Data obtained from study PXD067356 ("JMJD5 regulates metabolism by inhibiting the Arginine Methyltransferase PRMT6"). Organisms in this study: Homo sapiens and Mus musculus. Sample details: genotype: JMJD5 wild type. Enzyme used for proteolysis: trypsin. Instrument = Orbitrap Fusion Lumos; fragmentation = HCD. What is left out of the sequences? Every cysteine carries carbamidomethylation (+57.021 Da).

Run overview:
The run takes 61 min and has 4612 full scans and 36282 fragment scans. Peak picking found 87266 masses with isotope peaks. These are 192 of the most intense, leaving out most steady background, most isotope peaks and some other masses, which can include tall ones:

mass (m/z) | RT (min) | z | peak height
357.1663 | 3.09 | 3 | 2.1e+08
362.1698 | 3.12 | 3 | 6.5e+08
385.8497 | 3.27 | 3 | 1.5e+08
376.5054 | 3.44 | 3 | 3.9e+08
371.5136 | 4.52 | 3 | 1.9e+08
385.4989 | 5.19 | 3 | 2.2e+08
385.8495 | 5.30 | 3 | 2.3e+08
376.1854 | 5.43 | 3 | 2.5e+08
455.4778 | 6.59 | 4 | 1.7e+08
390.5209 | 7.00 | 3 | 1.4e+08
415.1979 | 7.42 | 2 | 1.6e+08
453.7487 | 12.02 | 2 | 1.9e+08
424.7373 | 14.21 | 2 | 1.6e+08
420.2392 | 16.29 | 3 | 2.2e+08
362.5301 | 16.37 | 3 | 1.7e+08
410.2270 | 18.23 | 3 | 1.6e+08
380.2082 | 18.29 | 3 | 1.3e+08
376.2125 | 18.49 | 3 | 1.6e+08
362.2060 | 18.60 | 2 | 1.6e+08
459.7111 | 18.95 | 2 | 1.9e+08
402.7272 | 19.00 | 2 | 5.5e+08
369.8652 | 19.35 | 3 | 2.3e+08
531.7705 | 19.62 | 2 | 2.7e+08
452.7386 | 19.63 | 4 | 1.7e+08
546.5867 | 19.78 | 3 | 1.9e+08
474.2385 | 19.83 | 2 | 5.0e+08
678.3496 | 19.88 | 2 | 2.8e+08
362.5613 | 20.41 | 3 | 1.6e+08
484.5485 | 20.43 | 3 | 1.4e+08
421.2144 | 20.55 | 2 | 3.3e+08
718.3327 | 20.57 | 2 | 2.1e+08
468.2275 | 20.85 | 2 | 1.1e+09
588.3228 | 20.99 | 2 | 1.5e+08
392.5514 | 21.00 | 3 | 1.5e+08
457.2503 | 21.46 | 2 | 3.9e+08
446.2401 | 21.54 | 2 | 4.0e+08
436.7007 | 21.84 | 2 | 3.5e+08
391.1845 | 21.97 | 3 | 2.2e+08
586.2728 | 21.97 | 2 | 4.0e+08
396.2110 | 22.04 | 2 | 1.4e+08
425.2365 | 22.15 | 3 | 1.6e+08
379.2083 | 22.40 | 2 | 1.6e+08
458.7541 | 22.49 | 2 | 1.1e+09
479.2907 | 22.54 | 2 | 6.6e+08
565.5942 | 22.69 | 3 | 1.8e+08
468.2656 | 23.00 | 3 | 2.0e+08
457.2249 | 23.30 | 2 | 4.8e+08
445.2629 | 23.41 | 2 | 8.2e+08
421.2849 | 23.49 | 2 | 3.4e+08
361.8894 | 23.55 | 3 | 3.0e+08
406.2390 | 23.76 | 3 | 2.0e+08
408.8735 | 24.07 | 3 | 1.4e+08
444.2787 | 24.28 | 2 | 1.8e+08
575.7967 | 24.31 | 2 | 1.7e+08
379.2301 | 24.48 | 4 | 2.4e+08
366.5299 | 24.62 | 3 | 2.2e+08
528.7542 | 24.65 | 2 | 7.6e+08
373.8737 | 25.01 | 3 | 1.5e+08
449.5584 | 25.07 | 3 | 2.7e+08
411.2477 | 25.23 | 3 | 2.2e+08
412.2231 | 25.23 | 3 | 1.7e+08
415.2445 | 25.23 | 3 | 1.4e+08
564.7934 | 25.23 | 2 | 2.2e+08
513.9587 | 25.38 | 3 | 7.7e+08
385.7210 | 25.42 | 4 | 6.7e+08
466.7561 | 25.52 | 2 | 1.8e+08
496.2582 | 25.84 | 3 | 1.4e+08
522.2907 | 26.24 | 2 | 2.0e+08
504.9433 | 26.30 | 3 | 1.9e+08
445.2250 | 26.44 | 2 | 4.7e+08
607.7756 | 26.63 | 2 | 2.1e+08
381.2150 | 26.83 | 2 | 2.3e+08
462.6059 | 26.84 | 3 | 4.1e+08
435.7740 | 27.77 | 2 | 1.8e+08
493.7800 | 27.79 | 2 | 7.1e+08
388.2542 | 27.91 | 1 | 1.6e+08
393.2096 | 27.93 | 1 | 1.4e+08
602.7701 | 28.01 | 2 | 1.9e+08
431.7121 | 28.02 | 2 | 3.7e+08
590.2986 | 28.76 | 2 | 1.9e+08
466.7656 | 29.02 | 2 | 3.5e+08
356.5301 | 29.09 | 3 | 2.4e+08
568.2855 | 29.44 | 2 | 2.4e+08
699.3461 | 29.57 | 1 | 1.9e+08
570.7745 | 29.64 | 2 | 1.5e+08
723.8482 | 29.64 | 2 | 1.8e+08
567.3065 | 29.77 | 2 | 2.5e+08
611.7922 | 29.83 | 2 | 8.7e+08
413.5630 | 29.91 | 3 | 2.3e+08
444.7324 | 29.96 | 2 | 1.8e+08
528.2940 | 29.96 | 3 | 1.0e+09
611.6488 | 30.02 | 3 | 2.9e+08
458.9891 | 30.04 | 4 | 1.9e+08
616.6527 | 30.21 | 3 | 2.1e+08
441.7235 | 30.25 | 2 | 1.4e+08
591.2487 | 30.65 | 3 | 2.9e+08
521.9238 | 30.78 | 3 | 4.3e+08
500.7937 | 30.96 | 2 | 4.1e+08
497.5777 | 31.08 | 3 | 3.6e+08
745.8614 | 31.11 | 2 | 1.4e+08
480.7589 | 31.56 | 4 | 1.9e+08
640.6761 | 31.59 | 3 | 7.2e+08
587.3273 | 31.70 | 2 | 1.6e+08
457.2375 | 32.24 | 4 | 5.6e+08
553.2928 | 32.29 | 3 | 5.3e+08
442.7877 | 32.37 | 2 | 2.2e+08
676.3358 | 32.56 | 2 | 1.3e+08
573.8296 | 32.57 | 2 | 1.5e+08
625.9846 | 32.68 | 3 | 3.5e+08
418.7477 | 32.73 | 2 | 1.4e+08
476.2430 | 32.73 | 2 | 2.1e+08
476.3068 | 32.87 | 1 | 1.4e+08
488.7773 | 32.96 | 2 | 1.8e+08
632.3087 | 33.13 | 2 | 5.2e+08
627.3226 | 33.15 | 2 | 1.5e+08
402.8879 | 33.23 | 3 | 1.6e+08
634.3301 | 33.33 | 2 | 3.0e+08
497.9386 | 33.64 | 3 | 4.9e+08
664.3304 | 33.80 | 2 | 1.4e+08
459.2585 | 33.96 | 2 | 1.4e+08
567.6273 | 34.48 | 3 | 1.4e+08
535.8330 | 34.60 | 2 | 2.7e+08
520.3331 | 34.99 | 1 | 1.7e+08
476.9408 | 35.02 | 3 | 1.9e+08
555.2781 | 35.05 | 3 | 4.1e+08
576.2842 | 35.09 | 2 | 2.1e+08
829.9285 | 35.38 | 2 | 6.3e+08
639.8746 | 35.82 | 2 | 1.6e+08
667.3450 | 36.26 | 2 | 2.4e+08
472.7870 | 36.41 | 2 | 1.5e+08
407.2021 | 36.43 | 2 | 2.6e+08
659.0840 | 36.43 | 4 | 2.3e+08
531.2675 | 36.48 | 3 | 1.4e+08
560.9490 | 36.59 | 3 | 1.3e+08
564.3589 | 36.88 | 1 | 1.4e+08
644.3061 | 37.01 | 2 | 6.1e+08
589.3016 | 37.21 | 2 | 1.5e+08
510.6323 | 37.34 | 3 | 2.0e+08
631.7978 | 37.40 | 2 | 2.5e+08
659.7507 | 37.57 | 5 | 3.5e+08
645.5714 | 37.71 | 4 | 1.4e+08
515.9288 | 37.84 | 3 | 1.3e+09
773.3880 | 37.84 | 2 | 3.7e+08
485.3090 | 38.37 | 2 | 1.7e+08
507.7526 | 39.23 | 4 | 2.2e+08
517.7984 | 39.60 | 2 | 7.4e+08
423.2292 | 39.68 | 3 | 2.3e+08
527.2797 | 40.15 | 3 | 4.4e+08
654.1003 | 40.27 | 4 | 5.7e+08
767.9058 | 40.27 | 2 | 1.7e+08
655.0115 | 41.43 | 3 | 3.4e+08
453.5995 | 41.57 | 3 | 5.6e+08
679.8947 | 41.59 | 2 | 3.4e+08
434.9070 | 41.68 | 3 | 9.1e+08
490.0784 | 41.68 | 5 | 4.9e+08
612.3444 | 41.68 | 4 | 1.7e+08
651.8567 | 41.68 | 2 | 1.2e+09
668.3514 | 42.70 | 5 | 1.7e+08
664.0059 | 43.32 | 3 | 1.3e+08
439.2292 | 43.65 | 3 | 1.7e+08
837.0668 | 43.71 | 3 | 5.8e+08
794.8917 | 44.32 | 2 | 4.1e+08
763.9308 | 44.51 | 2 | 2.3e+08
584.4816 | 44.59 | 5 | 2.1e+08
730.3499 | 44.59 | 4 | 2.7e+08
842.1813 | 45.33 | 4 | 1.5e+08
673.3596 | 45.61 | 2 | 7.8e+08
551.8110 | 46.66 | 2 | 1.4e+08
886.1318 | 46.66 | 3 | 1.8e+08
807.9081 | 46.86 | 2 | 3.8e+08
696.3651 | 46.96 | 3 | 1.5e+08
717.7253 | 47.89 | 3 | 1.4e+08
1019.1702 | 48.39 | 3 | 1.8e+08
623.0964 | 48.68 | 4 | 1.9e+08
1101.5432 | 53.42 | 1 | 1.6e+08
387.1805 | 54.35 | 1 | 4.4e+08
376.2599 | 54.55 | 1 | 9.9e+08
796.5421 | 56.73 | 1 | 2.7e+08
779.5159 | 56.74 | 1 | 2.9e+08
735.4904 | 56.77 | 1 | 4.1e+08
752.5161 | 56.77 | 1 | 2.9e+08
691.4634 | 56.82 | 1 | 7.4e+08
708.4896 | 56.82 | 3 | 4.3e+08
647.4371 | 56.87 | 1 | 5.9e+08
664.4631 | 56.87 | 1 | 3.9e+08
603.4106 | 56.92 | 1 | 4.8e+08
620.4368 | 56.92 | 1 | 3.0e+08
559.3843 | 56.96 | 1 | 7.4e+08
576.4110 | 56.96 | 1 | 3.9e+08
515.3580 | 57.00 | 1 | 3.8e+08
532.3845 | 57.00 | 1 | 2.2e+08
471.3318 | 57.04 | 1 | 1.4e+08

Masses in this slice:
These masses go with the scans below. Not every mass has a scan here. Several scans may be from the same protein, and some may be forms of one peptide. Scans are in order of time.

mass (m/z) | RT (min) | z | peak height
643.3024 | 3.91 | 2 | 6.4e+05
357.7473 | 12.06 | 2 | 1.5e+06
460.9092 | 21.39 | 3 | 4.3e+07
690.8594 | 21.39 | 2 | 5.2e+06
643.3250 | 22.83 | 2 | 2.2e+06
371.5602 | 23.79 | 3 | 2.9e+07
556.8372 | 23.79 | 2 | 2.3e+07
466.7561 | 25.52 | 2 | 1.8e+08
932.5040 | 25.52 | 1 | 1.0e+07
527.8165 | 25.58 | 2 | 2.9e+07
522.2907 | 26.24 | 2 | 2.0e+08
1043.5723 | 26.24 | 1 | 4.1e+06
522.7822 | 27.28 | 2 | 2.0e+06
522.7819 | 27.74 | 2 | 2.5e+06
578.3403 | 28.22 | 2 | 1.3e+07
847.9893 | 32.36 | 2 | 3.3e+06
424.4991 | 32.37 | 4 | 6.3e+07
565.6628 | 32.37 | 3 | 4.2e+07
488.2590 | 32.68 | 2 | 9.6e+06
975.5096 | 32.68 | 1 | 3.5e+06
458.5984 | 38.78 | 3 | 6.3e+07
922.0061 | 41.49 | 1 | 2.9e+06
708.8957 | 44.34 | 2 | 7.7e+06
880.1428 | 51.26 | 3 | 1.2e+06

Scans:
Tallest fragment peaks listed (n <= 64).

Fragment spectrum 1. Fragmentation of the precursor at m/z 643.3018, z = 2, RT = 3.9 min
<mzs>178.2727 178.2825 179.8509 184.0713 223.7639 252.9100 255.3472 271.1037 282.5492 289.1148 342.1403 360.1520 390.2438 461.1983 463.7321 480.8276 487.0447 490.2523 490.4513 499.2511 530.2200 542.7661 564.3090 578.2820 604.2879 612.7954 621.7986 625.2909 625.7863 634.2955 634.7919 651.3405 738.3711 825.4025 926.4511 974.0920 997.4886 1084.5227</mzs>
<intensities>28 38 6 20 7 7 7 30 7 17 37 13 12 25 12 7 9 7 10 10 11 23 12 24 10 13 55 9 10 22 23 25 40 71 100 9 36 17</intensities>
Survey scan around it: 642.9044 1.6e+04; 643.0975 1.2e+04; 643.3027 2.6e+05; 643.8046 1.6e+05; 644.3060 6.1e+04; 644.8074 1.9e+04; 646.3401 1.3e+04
Ions assigned: b2-H2O = 184.07 | b3-H2O = 271.10 | b3 = 289.11 | b4-H2O = 342.14 | b4 = 360.15 | y3 = 390.24 | b5 = 461.20 | y9++ = 463.73 | y10++ = 499.25 | b6-H2O = 530.22 | y11++ = 542.77 | y5 = 564.31 | y12++ = 578.28 | parent-H2O++ = 634.30 | parent-NH3++ = 634.79 | y6 = 651.34 | y7 = 738.37 | y8 = 825.40 | y9 = 926.45 | y10 = 997.49 | y11 = 1084.52
Candidates:
* (+43.01)-SASATSSSSSSRK | 0.90
Protein: Cyclin-dependent kinase 13 (CDK13, Q14004)

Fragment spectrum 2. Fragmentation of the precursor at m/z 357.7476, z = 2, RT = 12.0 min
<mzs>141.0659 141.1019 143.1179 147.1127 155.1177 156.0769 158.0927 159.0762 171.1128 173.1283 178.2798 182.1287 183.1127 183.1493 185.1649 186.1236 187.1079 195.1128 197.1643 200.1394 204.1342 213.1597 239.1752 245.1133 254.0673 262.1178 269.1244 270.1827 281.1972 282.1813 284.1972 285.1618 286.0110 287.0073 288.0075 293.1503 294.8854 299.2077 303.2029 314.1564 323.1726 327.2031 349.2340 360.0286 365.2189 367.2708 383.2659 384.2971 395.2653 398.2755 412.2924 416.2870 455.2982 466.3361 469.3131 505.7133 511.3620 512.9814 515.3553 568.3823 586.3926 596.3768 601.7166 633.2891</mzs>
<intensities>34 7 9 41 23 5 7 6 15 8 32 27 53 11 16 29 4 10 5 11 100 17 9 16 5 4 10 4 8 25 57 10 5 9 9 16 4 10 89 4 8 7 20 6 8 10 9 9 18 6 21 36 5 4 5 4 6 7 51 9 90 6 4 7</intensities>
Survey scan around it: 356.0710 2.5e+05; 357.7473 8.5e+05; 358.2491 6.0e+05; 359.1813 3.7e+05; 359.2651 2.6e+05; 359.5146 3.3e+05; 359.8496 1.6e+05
Ions assigned: AV-CO internal = 143.12 | y1 = 147.11 | AV internal = 171.11 | b2-H2O = 182.13 | b2-NH3 = 183.11 | VI-CO internal = 185.16 | y2-H2O = 186.12 | y2-NH3 = 187.11 | b2 = 200.14 | y2 = 204.13 | VI internal = 213.16 | IVG internal = 270.18 | b3-H2O = 281.20 | b3-NH3 = 282.18 | AVI internal = 284.20 | b3 = 299.21 | y3 = 303.20 | parent-NH3++ = 349.23 | AVIV internal = 383.27 | a4 = 384.30 | b4-NH3 = 395.27 | y4-H2O = 398.28 | b4 = 412.29 | y4 = 416.29 | b5 = 511.36 | y5 = 515.36 | b6 = 568.38 | y6 = 586.39
Candidates:
* KAVIVGK | 0.95
Protein: Cyclin-dependent kinase 13 (CDK13, Q14004)

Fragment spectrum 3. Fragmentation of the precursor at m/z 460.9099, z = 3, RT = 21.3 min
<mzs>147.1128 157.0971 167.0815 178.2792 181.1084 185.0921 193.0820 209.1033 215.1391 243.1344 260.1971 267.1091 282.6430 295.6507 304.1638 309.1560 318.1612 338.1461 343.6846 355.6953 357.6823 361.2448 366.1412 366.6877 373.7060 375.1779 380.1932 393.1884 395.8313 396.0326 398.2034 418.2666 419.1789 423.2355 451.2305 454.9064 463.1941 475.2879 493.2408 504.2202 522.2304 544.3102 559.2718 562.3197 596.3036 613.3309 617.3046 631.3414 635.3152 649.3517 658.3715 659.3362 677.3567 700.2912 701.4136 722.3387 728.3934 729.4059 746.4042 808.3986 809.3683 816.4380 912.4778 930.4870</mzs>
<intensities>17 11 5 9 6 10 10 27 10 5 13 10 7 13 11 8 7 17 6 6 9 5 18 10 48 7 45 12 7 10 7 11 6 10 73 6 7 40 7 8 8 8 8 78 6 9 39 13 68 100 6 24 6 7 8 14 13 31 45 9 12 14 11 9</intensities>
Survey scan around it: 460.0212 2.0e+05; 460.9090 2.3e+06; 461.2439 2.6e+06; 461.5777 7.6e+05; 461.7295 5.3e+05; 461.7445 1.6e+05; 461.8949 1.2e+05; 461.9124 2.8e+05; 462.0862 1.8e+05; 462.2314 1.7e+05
Ions assigned: y1 = 147.11 | PS-CO internal = 157.10 | PS-H2O internal = 167.08 | HA-CO internal = 181.11 | PS internal = 185.09 | HA internal = 209.10 | a2 = 215.14 | b2 = 243.13 | y2 = 260.20 | EH internal = 267.11 | b6-H2O++ = 309.16 | b6++ = 318.16 | EHA internal = 338.15 | b7-H2O++ = 357.68 | y3 = 361.24 | b7++ = 366.69 | y8++ = 373.71 | b3 = 380.19 | HAPS internal = 393.19 | y4 = 418.27 | a4 = 423.24 | b4 = 451.23 | parent-H2O+++ = 454.91 | y5 = 475.29 | y6-H2O = 544.31 | y6 = 562.32 | b6-H2O = 617.30 | y7-H2O = 631.34 | b6 = 635.32 | y7 = 649.35 | y8-H2O = 728.39 | y8 = 746.40 | y10-H2O = 912.48 | y10 = 930.49
Candidates:
* IEHAPSPSSGGTLK | 0.99
Protein: Cyclin-dependent kinase 13 (CDK13, Q14004)

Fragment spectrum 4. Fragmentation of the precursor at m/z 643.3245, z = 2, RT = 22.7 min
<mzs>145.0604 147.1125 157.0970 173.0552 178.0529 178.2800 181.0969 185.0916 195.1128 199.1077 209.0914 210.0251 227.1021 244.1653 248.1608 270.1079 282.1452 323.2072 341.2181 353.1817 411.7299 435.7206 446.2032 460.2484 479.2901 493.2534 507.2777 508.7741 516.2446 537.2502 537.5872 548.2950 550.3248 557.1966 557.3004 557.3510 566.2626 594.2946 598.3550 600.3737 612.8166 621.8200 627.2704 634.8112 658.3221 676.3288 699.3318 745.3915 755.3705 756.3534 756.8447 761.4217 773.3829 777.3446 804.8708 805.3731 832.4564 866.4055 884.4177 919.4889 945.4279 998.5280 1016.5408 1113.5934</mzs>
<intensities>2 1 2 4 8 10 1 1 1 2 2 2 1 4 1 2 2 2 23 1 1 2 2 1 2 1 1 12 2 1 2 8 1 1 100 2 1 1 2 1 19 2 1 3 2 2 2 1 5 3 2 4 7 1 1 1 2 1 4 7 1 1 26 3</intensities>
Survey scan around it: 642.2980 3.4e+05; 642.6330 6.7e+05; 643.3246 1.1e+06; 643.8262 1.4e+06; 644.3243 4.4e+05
Ions assigned: a1 = 145.06 | y1 = 147.11 | PS-CO internal = 157.10 | b1 = 173.06 | PS internal = 185.09 | PP internal = 195.11 | EP-CO internal = 199.11 | EP-H2O internal = 209.09 | EP internal = 227.10 | y2 = 244.17 | b2 = 270.11 | PPS internal = 282.15 | y3-H2O = 323.21 | y3 = 341.22 | PPSA internal = 353.18 | y8++ = 460.25 | y9++ = 508.77 | PPSAY internal = 516.24 | y10-H2O++ = 548.30 | y10++ = 557.30 | y5 = 598.36 | parent-NH3++ = 634.81 | PSAYKE internal = 676.33 | y6 = 761.42 | y7 = 832.46 | y8 = 919.49 | b8 = 945.43 | y9-H2O = 998.53 | y9 = 1016.54 | y10 = 1113.59
Candidates:
* (+43.01)-EPPSAYKEPPK | 0.85
* none of these | 0.15
Protein: Cyclin-dependent kinase 13 (CDK13, Q14004)

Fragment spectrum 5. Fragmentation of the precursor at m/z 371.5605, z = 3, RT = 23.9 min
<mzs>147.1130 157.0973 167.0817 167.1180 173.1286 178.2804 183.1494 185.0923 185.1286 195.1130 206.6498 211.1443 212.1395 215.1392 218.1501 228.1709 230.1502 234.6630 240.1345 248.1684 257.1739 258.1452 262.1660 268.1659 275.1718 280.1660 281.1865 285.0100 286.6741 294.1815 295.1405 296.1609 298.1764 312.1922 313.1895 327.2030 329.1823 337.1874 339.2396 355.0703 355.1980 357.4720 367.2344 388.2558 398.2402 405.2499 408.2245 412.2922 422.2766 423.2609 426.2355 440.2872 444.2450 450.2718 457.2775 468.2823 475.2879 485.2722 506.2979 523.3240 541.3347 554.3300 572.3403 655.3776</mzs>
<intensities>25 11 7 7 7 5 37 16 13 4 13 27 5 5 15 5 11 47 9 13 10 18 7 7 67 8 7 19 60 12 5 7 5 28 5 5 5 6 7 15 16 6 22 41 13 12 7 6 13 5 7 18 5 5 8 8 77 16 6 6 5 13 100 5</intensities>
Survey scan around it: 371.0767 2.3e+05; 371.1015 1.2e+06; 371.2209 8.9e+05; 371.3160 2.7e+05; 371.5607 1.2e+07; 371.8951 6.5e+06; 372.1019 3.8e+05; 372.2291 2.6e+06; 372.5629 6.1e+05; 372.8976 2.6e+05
Ions assigned: y1 = 147.11 | PS-CO internal = 157.10 | PS-H2O internal = 167.08 | PL-CO internal = 183.15 | PS internal = 185.09 | PL internal = 211.14 | b2-H2O = 212.14 | LT internal = 215.14 | y2 = 218.15 | b2 = 230.15 | y3-NH3 = 258.15 | b5-H2O++ = 262.17 | y3 = 275.17 | PSI-H2O internal = 280.17 | y6++ = 286.67 | PLT-H2O internal = 294.18 | PSI internal = 298.18 | PLT internal = 312.19 | b3 = 327.20 | SIGA internal = 329.18 | KPL internal = 339.24 | PSIG internal = 355.20 | y4 = 388.26 | a4 = 412.29 | b4-H2O = 422.28 | b4-NH3 = 423.26 | PSIGA internal = 426.24 | b4 = 440.29 | y5-H2O = 457.28 | y5 = 475.29 | b5-H2O = 523.32 | b5 = 541.33 | y6-H2O = 554.33 | y6 = 572.34 | y7-H2O = 655.38
Candidates:
* TKPLTPSIGAK | 0.99
Protein: Cyclin-dependent kinase 13 (CDK13, Q14004)

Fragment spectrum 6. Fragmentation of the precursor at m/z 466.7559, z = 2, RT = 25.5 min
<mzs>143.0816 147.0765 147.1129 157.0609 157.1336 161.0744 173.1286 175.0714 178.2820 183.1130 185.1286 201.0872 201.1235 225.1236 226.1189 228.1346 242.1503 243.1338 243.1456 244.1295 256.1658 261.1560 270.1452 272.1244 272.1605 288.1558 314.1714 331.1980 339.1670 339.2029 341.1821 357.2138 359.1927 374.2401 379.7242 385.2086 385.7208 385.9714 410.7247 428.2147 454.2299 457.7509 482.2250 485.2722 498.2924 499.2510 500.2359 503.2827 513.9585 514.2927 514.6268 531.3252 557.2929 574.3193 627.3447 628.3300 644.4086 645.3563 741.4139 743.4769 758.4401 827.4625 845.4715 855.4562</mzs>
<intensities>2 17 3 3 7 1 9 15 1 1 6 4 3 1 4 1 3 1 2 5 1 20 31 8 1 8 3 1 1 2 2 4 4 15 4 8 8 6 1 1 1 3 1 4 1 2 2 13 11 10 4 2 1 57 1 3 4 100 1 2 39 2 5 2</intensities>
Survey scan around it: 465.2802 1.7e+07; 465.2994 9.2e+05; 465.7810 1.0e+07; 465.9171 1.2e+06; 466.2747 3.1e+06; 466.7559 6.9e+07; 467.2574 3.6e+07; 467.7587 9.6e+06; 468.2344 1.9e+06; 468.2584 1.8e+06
Ions assigned: AA internal = 143.08 | a2 = 147.08 | y1 = 147.11 | b2-H2O = 157.06 | LA-CO internal = 157.13 | SL-CO internal = 173.13 | b2 = 175.07 | SL-H2O internal = 183.11 | LA internal = 185.13 | AE internal = 201.09 | SL internal = 201.12 | EL-H2O internal = 225.12 | LN internal = 228.13 | EL internal = 243.13 | y2-H2O = 243.15 | y2-NH3 = 244.13 | LAA internal = 256.17 | y2 = 261.16 | b3-H2O = 270.15 | AAE internal = 272.12 | SLA internal = 272.16 | b3 = 288.16 | AEL internal = 314.17 | a4 = 331.20 | b4-H2O = 341.18 | y3-NH3 = 357.21 | b4 = 359.19 | y3 = 374.24 | y7++ = 379.72 | LAAE internal = 385.21 | AELN internal = 428.21 | parent-H2O++ = 457.75 | y4-H2O = 485.27 | y4 = 503.28 | y5-NH3 = 557.29 | y5 = 574.32 | y6-H2O = 627.34 | y6-NH3 = 628.33 | y6 = 645.36 | y7-NH3 = 741.41 | y7 = 758.44 | y8-H2O = 827.46 | y8 = 845.47
Candidates:
* SSLAAELNK | 0.99
Protein: Cyclin-dependent kinase 13 (CDK13, Q14004)

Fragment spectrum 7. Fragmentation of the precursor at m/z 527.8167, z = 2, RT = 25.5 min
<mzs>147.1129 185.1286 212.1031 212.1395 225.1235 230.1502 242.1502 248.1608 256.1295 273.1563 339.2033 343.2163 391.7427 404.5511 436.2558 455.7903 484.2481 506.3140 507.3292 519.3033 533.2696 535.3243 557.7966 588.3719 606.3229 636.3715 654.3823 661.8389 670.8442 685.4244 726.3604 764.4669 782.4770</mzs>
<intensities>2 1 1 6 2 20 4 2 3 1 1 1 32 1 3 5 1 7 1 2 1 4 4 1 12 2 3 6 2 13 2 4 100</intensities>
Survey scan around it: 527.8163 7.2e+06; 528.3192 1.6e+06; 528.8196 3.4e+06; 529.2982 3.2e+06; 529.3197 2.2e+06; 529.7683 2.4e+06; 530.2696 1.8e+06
Ions assigned: y1 = 147.11 | y2-H2O = 230.15 | LQ internal = 242.15 | y2 = 248.16 | b2-NH3 = 256.13 | b2 = 273.16 | PLQ internal = 339.20 | y6++ = 343.22 | y7++ = 391.74 | PPLQ internal = 436.26 | y8++ = 455.79 | parent-NH3++ = 519.30 | PPLQV internal = 535.32 | y5 = 588.37 | PPLQVT internal = 636.37 | y6 = 685.42 | y7-H2O = 764.47 | y7 = 782.48
Candidates:
* (+43.01)-TKPPLQVTK | 0.90
Protein: Cyclin-dependent kinase 13 (CDK13, Q14004)

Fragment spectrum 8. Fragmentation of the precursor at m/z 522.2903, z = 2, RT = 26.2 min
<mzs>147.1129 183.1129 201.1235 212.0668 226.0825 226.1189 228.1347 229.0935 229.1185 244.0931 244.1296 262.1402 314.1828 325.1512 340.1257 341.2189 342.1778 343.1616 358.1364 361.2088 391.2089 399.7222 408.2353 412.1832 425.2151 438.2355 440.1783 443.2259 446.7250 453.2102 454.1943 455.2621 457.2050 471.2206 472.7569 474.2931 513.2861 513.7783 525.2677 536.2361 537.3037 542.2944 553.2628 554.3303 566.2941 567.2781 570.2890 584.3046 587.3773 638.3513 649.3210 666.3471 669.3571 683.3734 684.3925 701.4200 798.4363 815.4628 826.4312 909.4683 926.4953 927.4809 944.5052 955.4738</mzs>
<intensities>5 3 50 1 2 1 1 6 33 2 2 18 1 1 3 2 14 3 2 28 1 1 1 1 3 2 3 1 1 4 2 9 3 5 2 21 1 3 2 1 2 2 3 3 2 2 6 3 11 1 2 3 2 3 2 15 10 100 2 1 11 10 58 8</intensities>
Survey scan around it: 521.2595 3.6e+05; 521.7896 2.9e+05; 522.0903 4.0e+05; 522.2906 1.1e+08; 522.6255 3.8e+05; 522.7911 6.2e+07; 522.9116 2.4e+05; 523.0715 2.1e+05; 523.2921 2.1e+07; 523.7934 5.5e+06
Ions assigned: y1 = 147.11 | a2 = 201.12 | EN-H2O internal = 226.08 | NL internal = 228.13 | NN internal = 229.09 | b2 = 229.12 | EN internal = 244.09 | y2-H2O = 244.13 | y2 = 262.14 | b3-H2O = 325.15 | ENN-H2O internal = 340.13 | NLI internal = 341.22 | NNL internal = 342.18 | b3 = 343.16 | ENN internal = 358.14 | y3 = 361.21 | y7-NH3++ = 399.72 | y7++ = 408.24 | b4-NH3 = 440.18 | NNLI internal = 455.26 | b4 = 457.21 | ENNL internal = 471.22 | y8++ = 472.76 | y4 = 474.29 | parent-H2O++ = 513.29 | parent-NH3++ = 513.78 | a5 = 542.29 | b5-NH3 = 553.26 | b5 = 570.29 | y5 = 587.38 | b6-NH3 = 666.35 | b6 = 683.37 | y6-NH3 = 684.39 | y6 = 701.42 | y7-NH3 = 798.44 | y7 = 815.46 | y8-H2O = 926.50 | y8-NH3 = 927.48 | y8 = 944.51
Candidates:
* VENNLIVDK | 0.99
Protein: Cyclin-dependent kinase 13 (CDK13, Q14004)

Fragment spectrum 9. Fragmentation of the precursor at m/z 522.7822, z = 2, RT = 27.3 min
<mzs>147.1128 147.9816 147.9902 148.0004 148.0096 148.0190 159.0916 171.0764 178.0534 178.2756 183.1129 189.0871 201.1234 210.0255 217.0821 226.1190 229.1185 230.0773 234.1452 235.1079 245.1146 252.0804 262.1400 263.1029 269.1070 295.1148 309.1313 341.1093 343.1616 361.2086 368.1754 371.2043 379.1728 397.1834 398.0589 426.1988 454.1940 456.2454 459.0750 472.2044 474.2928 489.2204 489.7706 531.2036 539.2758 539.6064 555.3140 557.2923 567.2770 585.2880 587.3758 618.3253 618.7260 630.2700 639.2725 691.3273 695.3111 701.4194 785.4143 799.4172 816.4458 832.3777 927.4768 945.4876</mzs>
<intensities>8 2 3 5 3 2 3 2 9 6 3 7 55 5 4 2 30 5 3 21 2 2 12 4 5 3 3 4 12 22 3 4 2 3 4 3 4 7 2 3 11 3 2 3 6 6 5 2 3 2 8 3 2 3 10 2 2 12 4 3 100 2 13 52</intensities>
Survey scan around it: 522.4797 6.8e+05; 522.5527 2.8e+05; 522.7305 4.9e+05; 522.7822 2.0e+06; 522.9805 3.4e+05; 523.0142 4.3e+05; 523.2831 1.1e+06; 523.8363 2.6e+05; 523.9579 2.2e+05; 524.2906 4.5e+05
Compared with scan 8, this peptide measures about 0.98 Da heavier. Recurring here: that scan's b2, y1, y2, y3, y4, y5 and y6. Shifted by that mass: that scan's y7 to 816.45, y8 to 945.49.
Ions assigned: y1 = 147.11 | a2 = 201.12 | b2 = 229.12 | N(+0.98)N internal = 230.08 | y2-NH3 = 245.11 | y2 = 262.14 | N(+0.98)NL internal = 343.16 | y3 = 361.21 | N(+0.98)NLI internal = 456.25 | EN(+0.98)NL internal = 472.20 | y4 = 474.29 | y5 = 587.38 | y6 = 701.42 | y7-NH3 = 799.42 | y7 = 816.45 | y8-H2O = 927.48 | y8 = 945.49
Candidates:
* VEN(+0.98)NLIVDK | 0.85
* VENN(+0.98)LIVDK | 0.10
The fragments leave the site open.
Protein: Cyclin-dependent kinase 13 (CDK13, Q14004)

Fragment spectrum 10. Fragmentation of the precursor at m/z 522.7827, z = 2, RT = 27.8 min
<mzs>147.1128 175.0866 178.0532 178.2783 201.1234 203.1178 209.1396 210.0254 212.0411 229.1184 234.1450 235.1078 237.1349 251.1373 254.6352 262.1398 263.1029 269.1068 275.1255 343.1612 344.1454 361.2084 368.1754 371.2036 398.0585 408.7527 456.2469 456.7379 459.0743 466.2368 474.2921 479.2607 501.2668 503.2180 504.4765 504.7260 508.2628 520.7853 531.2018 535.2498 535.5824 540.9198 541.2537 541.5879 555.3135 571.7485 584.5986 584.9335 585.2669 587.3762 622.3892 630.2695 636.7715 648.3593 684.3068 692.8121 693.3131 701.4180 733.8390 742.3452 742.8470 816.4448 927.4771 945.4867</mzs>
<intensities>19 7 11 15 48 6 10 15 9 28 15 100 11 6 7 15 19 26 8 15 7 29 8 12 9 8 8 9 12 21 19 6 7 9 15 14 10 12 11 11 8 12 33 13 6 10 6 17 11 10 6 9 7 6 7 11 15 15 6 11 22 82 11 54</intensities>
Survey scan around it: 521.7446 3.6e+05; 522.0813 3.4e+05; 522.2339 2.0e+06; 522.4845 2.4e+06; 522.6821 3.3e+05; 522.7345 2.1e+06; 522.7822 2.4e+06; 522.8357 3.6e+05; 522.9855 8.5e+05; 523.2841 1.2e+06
The same precursor as scan 9 and at about the same time. The peaks in common include scan 9's y1, y2, y3, y4, y5, y6, y7 and y8.
Ions assigned: y1 = 147.11 | a2 = 201.12 | b2 = 229.12 | y2 = 262.14 | N(+0.98)NL internal = 343.16 | b3 = 344.15 | y3 = 361.21 | N(+0.98)NLI internal = 456.25 | y4 = 474.29 | y5 = 587.38 | y6 = 701.42 | y7 = 816.44 | y8-H2O = 927.48 | y8 = 945.49
Candidates:
* VEN(+0.98)NLIVDK | 0.98
Protein: Cyclin-dependent kinase 13 (CDK13, Q14004)

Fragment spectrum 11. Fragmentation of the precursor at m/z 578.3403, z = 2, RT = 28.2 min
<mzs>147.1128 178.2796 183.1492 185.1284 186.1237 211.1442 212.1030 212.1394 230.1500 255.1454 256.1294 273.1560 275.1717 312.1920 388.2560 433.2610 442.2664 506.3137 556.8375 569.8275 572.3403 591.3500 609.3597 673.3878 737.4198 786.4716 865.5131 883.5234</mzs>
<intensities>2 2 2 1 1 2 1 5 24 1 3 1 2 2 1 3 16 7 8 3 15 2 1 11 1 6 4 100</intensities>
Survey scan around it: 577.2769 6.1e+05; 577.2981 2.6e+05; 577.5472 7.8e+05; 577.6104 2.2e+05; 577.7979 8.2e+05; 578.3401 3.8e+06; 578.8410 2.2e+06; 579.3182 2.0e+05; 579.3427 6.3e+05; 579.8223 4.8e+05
Relative to scan 5, the neutral mass is about 43.01 Da heavier. Recurring here: that scan's y1, y3, y4 and y6. Shifted by that mass: that scan's b2 to 273.16.
Ions assigned: y1 = 147.11 | PL-CO internal = 183.15 | PL internal = 211.14 | b2-H2O = 255.15 | b2-NH3 = 256.13 | b2 = 273.16 | y3 = 275.17 | PLT internal = 312.19 | y4 = 388.26 | y9-H2O++ = 433.26 | y9++ = 442.27 | y10++ = 506.31 | parent-NH3++ = 569.83 | y6 = 572.34 | PLTPSI internal = 609.36 | y7 = 673.39 | y8 = 786.47 | y9-H2O = 865.51 | y9 = 883.52
Candidates:
* (+43.01)-TKPLTPSIGAK | 0.85
* none of these | 0.15
Protein: Cyclin-dependent kinase 13 (CDK13, Q14004)

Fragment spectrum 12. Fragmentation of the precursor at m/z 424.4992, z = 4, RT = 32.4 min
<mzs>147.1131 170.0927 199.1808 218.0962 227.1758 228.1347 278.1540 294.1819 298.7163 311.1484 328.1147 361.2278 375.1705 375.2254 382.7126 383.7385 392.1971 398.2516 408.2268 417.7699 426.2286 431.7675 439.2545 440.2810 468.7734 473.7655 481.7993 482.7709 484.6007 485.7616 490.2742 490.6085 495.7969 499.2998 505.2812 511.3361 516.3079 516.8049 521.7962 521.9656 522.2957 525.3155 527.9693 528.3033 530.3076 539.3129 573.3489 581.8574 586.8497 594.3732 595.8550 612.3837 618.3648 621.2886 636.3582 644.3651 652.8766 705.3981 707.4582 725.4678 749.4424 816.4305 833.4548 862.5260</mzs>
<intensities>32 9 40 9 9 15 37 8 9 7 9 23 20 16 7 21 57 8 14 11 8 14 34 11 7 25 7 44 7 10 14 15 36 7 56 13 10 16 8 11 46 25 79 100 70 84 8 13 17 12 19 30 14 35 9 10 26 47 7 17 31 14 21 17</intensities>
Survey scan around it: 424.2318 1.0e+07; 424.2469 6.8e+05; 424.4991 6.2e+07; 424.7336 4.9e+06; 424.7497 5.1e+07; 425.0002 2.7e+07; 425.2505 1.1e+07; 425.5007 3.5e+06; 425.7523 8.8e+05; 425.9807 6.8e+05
Ions assigned: y1 = 147.11 | a2 = 199.18 | b2 = 227.18 | IN internal = 228.13 | y2 = 278.15 | y3-NH3 = 375.17 | y3 = 392.20 | LRQ internal = 398.25 | y7-H2O++ = 408.23 | b7++ = 431.77 | y8++ = 485.76 | y12+++ = 490.27 | y12+++ iso1 = 490.61 | b8++ = 495.80 | RQLT internal = 499.30 | y4 = 505.28 | b4 = 511.34 | y13+++ = 527.97 | y13+++ iso1 = 528.30 | b9-H2O++ = 530.31 | b9++ = 539.31 | b10-H2O++ = 586.85 | b10++ = 595.86 | y5 = 618.36 | y6 = 705.40 | b6-H2O = 707.46 | b6 = 725.47 | y7-NH3 = 816.43 | y7 = 833.45 | b7 = 862.53
Candidates:
* ILRQLTHQSIINMK | 0.98
Protein: Cyclin-dependent kinase 13 (CDK13, Q14004)

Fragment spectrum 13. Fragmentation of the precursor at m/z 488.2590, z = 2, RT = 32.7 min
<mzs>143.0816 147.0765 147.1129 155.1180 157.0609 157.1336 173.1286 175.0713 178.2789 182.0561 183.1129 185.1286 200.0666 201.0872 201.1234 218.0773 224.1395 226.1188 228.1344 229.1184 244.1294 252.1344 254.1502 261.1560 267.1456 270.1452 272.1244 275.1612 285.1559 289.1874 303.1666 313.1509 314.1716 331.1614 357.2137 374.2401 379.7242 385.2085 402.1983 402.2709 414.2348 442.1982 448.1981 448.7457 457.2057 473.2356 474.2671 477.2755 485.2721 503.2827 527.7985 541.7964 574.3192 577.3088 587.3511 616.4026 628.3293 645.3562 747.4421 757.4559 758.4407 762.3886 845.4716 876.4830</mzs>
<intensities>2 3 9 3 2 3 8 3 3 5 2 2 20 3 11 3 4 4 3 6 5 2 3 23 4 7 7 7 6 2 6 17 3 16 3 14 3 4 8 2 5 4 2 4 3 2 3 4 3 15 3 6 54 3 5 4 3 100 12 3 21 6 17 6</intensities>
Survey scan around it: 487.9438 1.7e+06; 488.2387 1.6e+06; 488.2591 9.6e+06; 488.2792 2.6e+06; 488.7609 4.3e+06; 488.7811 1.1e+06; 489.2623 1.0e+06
Against scan 6, this peptide measures about 43.01 Da heavier. Shared peaks include that scan's y2, y3, y4, y5, y6, y7, y7++ and y8. Shifted by that mass: that scan's b2 to 218.08, b3 to 331.16, b4 to 402.20.
Ions assigned: AA internal = 143.08 | y1 = 147.11 | LA-CO internal = 157.13 | SL-CO internal = 173.13 | SL-H2O internal = 183.11 | LA internal = 185.13 | b2-H2O = 200.07 | AE internal = 201.09 | SL internal = 201.12 | b2 = 218.08 | LN internal = 228.13 | y2-NH3 = 244.13 | y2 = 261.16 | AAE internal = 272.12 | a3 = 303.17 | b3-H2O = 313.15 | AEL internal = 314.17 | b3 = 331.16 | y3-NH3 = 357.21 | y3 = 374.24 | y7++ = 379.72 | LAAE internal = 385.21 | b4 = 402.20 | y8-H2O++ = 414.23 | b5 = 473.24 | y4-H2O = 485.27 | y4 = 503.28 | y5 = 574.32 | y6-NH3 = 628.33 | y6 = 645.36 | y7 = 758.44 | y8 = 845.47
Candidates:
* (+43.01)-SSLAAELNK | 0.90
Protein: Cyclin-dependent kinase 13 (CDK13, Q14004)

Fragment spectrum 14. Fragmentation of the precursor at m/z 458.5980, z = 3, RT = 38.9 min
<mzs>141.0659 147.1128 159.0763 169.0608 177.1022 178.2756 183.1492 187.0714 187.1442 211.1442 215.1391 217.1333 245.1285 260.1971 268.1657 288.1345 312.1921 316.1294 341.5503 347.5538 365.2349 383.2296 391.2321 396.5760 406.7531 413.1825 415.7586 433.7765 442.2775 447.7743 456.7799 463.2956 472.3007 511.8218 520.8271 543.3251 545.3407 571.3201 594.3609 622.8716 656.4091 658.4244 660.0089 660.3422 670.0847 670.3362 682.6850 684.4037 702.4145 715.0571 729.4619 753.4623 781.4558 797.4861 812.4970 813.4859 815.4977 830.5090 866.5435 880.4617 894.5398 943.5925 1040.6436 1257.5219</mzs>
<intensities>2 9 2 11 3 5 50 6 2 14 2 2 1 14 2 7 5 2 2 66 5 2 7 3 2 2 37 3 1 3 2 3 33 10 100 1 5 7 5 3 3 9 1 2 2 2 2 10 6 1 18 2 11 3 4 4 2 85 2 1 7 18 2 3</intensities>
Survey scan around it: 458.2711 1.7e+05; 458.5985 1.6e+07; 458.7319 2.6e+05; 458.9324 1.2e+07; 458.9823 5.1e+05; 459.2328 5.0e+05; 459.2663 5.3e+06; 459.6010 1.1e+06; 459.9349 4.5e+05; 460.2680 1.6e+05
Ions assigned: y1 = 147.11 | a2 = 159.08 | b2-H2O = 169.06 | PI-CO internal = 183.15 | b2 = 187.07 | IT-CO internal = 187.14 | PI internal = 211.14 | IT internal = 215.14 | FP-CO internal = 217.13 | FP internal = 245.13 | y2 = 260.20 | PIT internal = 312.19 | b3-H2O = 316.13 | y9+++ = 347.55 | y6++ = 365.23 | PITA internal = 383.23 | y10+++ = 396.58 | y7-H2O++ = 406.75 | b4-H2O = 413.18 | y7++ = 415.76 | TALR internal = 442.28 | y8-H2O++ = 463.30 | y8++ = 472.30 | y9-H2O++ = 511.82 | y9++ = 520.83 | y4 = 545.34 | y10++ = 594.36 | y11++ = 622.87 | y5 = 658.42 | y6 = 729.46 | y7-H2O = 812.50 | y7-NH3 = 813.49 | y7 = 830.51 | y8 = 943.59 | y9 = 1040.64
Candidates:
* EGFPITALREIK | 0.50
* EGFPITAIREIK | 0.50
Leucine and isoleucine cannot be told apart here.
Protein: Cyclin-dependent kinase 13 (CDK13, Q14004) (or a close relative)

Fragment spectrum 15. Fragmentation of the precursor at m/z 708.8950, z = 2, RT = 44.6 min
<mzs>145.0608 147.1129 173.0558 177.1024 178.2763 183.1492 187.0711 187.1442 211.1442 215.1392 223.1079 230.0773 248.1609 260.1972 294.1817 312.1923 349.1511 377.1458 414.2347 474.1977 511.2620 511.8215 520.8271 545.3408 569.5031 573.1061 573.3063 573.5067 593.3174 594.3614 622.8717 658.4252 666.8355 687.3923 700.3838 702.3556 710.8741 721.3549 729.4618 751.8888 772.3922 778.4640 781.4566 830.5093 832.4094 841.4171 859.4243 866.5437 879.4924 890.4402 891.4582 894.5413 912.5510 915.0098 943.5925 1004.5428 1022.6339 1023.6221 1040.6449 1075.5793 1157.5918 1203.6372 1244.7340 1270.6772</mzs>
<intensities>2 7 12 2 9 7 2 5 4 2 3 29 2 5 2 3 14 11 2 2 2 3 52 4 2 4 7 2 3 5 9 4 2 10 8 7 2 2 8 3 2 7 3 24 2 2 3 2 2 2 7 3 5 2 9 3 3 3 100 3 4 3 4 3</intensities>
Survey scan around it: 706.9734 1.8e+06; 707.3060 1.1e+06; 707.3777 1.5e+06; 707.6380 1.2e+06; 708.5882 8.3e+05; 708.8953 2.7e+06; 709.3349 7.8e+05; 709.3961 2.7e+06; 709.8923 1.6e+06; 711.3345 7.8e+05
Ions assigned: a1 = 145.06 | y1 = 147.11 | b1 = 173.06 | PI-CO internal = 183.15 | IT-CO internal = 187.14 | PI internal = 211.14 | IT internal = 215.14 | b2 = 230.08 | y2 = 260.20 | PIT-H2O internal = 294.18 | PIT internal = 312.19 | a3 = 349.15 | b3 = 377.15 | b4 = 474.20 | y9-H2O++ = 511.82 | y9++ = 520.83 | y4 = 545.34 | y10++ = 594.36 | y11++ = 622.87 | y5 = 658.43 | parent-NH3++ = 700.38 | y6 = 729.46 | y7 = 830.51 | y8 = 943.59 | y9-H2O = 1022.63 | y9-NH3 = 1023.62 | y9 = 1040.64 | b10 = 1157.59 | y11 = 1244.73 | b11 = 1270.68
Candidates:
* (+43.01)-EGFPITAIREIK | 0.85
* none of these | 0.15
Protein: Cyclin-dependent kinase 13 (CDK13, Q14004) (or a close relative)

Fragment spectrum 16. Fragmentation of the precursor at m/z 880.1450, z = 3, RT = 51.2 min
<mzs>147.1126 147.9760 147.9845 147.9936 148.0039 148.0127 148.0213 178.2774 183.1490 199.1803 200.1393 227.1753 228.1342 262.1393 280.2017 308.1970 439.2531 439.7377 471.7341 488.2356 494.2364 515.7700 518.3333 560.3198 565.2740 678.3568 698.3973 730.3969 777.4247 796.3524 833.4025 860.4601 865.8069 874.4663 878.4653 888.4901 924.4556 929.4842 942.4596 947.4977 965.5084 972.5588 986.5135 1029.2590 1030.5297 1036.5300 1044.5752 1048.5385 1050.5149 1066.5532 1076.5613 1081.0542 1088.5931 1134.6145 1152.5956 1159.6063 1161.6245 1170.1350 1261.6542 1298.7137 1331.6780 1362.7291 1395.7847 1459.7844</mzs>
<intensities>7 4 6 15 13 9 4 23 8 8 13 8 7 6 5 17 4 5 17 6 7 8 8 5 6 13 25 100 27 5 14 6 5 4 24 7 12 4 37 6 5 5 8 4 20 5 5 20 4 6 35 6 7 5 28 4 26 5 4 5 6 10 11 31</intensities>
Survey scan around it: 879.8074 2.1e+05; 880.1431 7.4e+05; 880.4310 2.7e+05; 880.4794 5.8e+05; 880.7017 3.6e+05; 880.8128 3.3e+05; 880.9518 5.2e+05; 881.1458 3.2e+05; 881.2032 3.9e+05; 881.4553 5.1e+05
Ions assigned: y1 = 147.11 | y2 = 262.14 | LPP internal = 308.20 | b8++ = 439.74 | y8++ = 471.73 | y4 = 488.24 | b4 = 494.24 | PPLPL internal = 518.33 | b5 = 565.27 | b6 = 678.36 | y13-CH4SO++ = 698.40 | y13++ = 730.40 | b7 = 777.42 | b8-H2O = 860.46 | parent-NH3+++ = 874.47 | b8 = 878.47 | y8-H2O = 924.46 | y8 = 942.46 | b9-H2O = 947.50 | b9 = 965.51 | b10-H2O = 1048.54 | b10 = 1066.55 | y10-CH4SO = 1088.59 | y10 = 1152.60 | b11-H2O = 1161.62 | y12 = 1362.73 | y13-CH4SO = 1395.78 | y13 = 1459.78
Candidates:
* EQHVALVTSTLPPLPLPPM(+15.99)LPEDK | 0.99
Protein: Cyclin-dependent kinase 13 (CDK13, Q14004)

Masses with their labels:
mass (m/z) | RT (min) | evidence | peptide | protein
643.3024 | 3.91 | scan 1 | (+43.01)-SASATSSSSSSRK | CDK13
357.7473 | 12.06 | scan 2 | KAVIVGK | CDK13
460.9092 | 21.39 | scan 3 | IEHAPSPSSGGTLK | CDK13
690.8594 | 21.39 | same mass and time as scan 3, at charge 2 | IEHAPSPSSGGTLK | CDK13
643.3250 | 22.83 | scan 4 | (+43.01)-EPPSAYKEPPK | CDK13
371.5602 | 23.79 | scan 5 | TKPLTPSIGAK | CDK13
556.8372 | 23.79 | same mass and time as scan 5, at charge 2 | TKPLTPSIGAK | CDK13
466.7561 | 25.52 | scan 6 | SSLAAELNK | CDK13
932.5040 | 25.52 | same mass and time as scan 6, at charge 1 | SSLAAELNK | CDK13
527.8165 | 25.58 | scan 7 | (+43.01)-TKPPLQVTK | CDK13
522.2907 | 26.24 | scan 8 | VENNLIVDK | CDK13
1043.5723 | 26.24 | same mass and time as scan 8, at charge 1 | VENNLIVDK | CDK13
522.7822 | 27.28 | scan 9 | VEN(+0.98)NLIVDK (site uncertain) | CDK13
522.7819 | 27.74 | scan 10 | VEN(+0.98)NLIVDK | CDK13
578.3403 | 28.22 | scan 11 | (+43.01)-TKPLTPSIGAK | CDK13
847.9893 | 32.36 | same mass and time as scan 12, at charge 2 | ILRQLTHQSIINMK | CDK13
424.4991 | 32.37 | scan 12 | ILRQLTHQSIINMK | CDK13
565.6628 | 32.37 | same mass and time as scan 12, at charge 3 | ILRQLTHQSIINMK | CDK13
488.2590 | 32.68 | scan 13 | (+43.01)-SSLAAELNK | CDK13
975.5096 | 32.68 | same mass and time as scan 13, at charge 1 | (+43.01)-SSLAAELNK | CDK13
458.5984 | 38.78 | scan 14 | EGFPITALREIK (I or L uncertain) | CDK13 (or a close relative)
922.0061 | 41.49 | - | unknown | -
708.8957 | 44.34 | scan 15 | (+43.01)-EGFPITAIREIK | CDK13 (or a close relative)
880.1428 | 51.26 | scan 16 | EQHVALVTSTLPPLPLPPM(+15.99)LPEDK | CDK13

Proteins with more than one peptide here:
- Scans 1, 2, 3, 4, 5, 6, 7, 8, 9, 10, 11, 12, 13, 14, 15 and 16: 12 peptides of Cyclin-dependent kinase 13 (CDK13, Q14004). These scans cover residues 260-272, 288-298, 447-455, 520-533, 539-556, 560-566, 584-594, 597-620 and 743-768 of its 1512 residues. 2 of the peptides could also come from a close relative.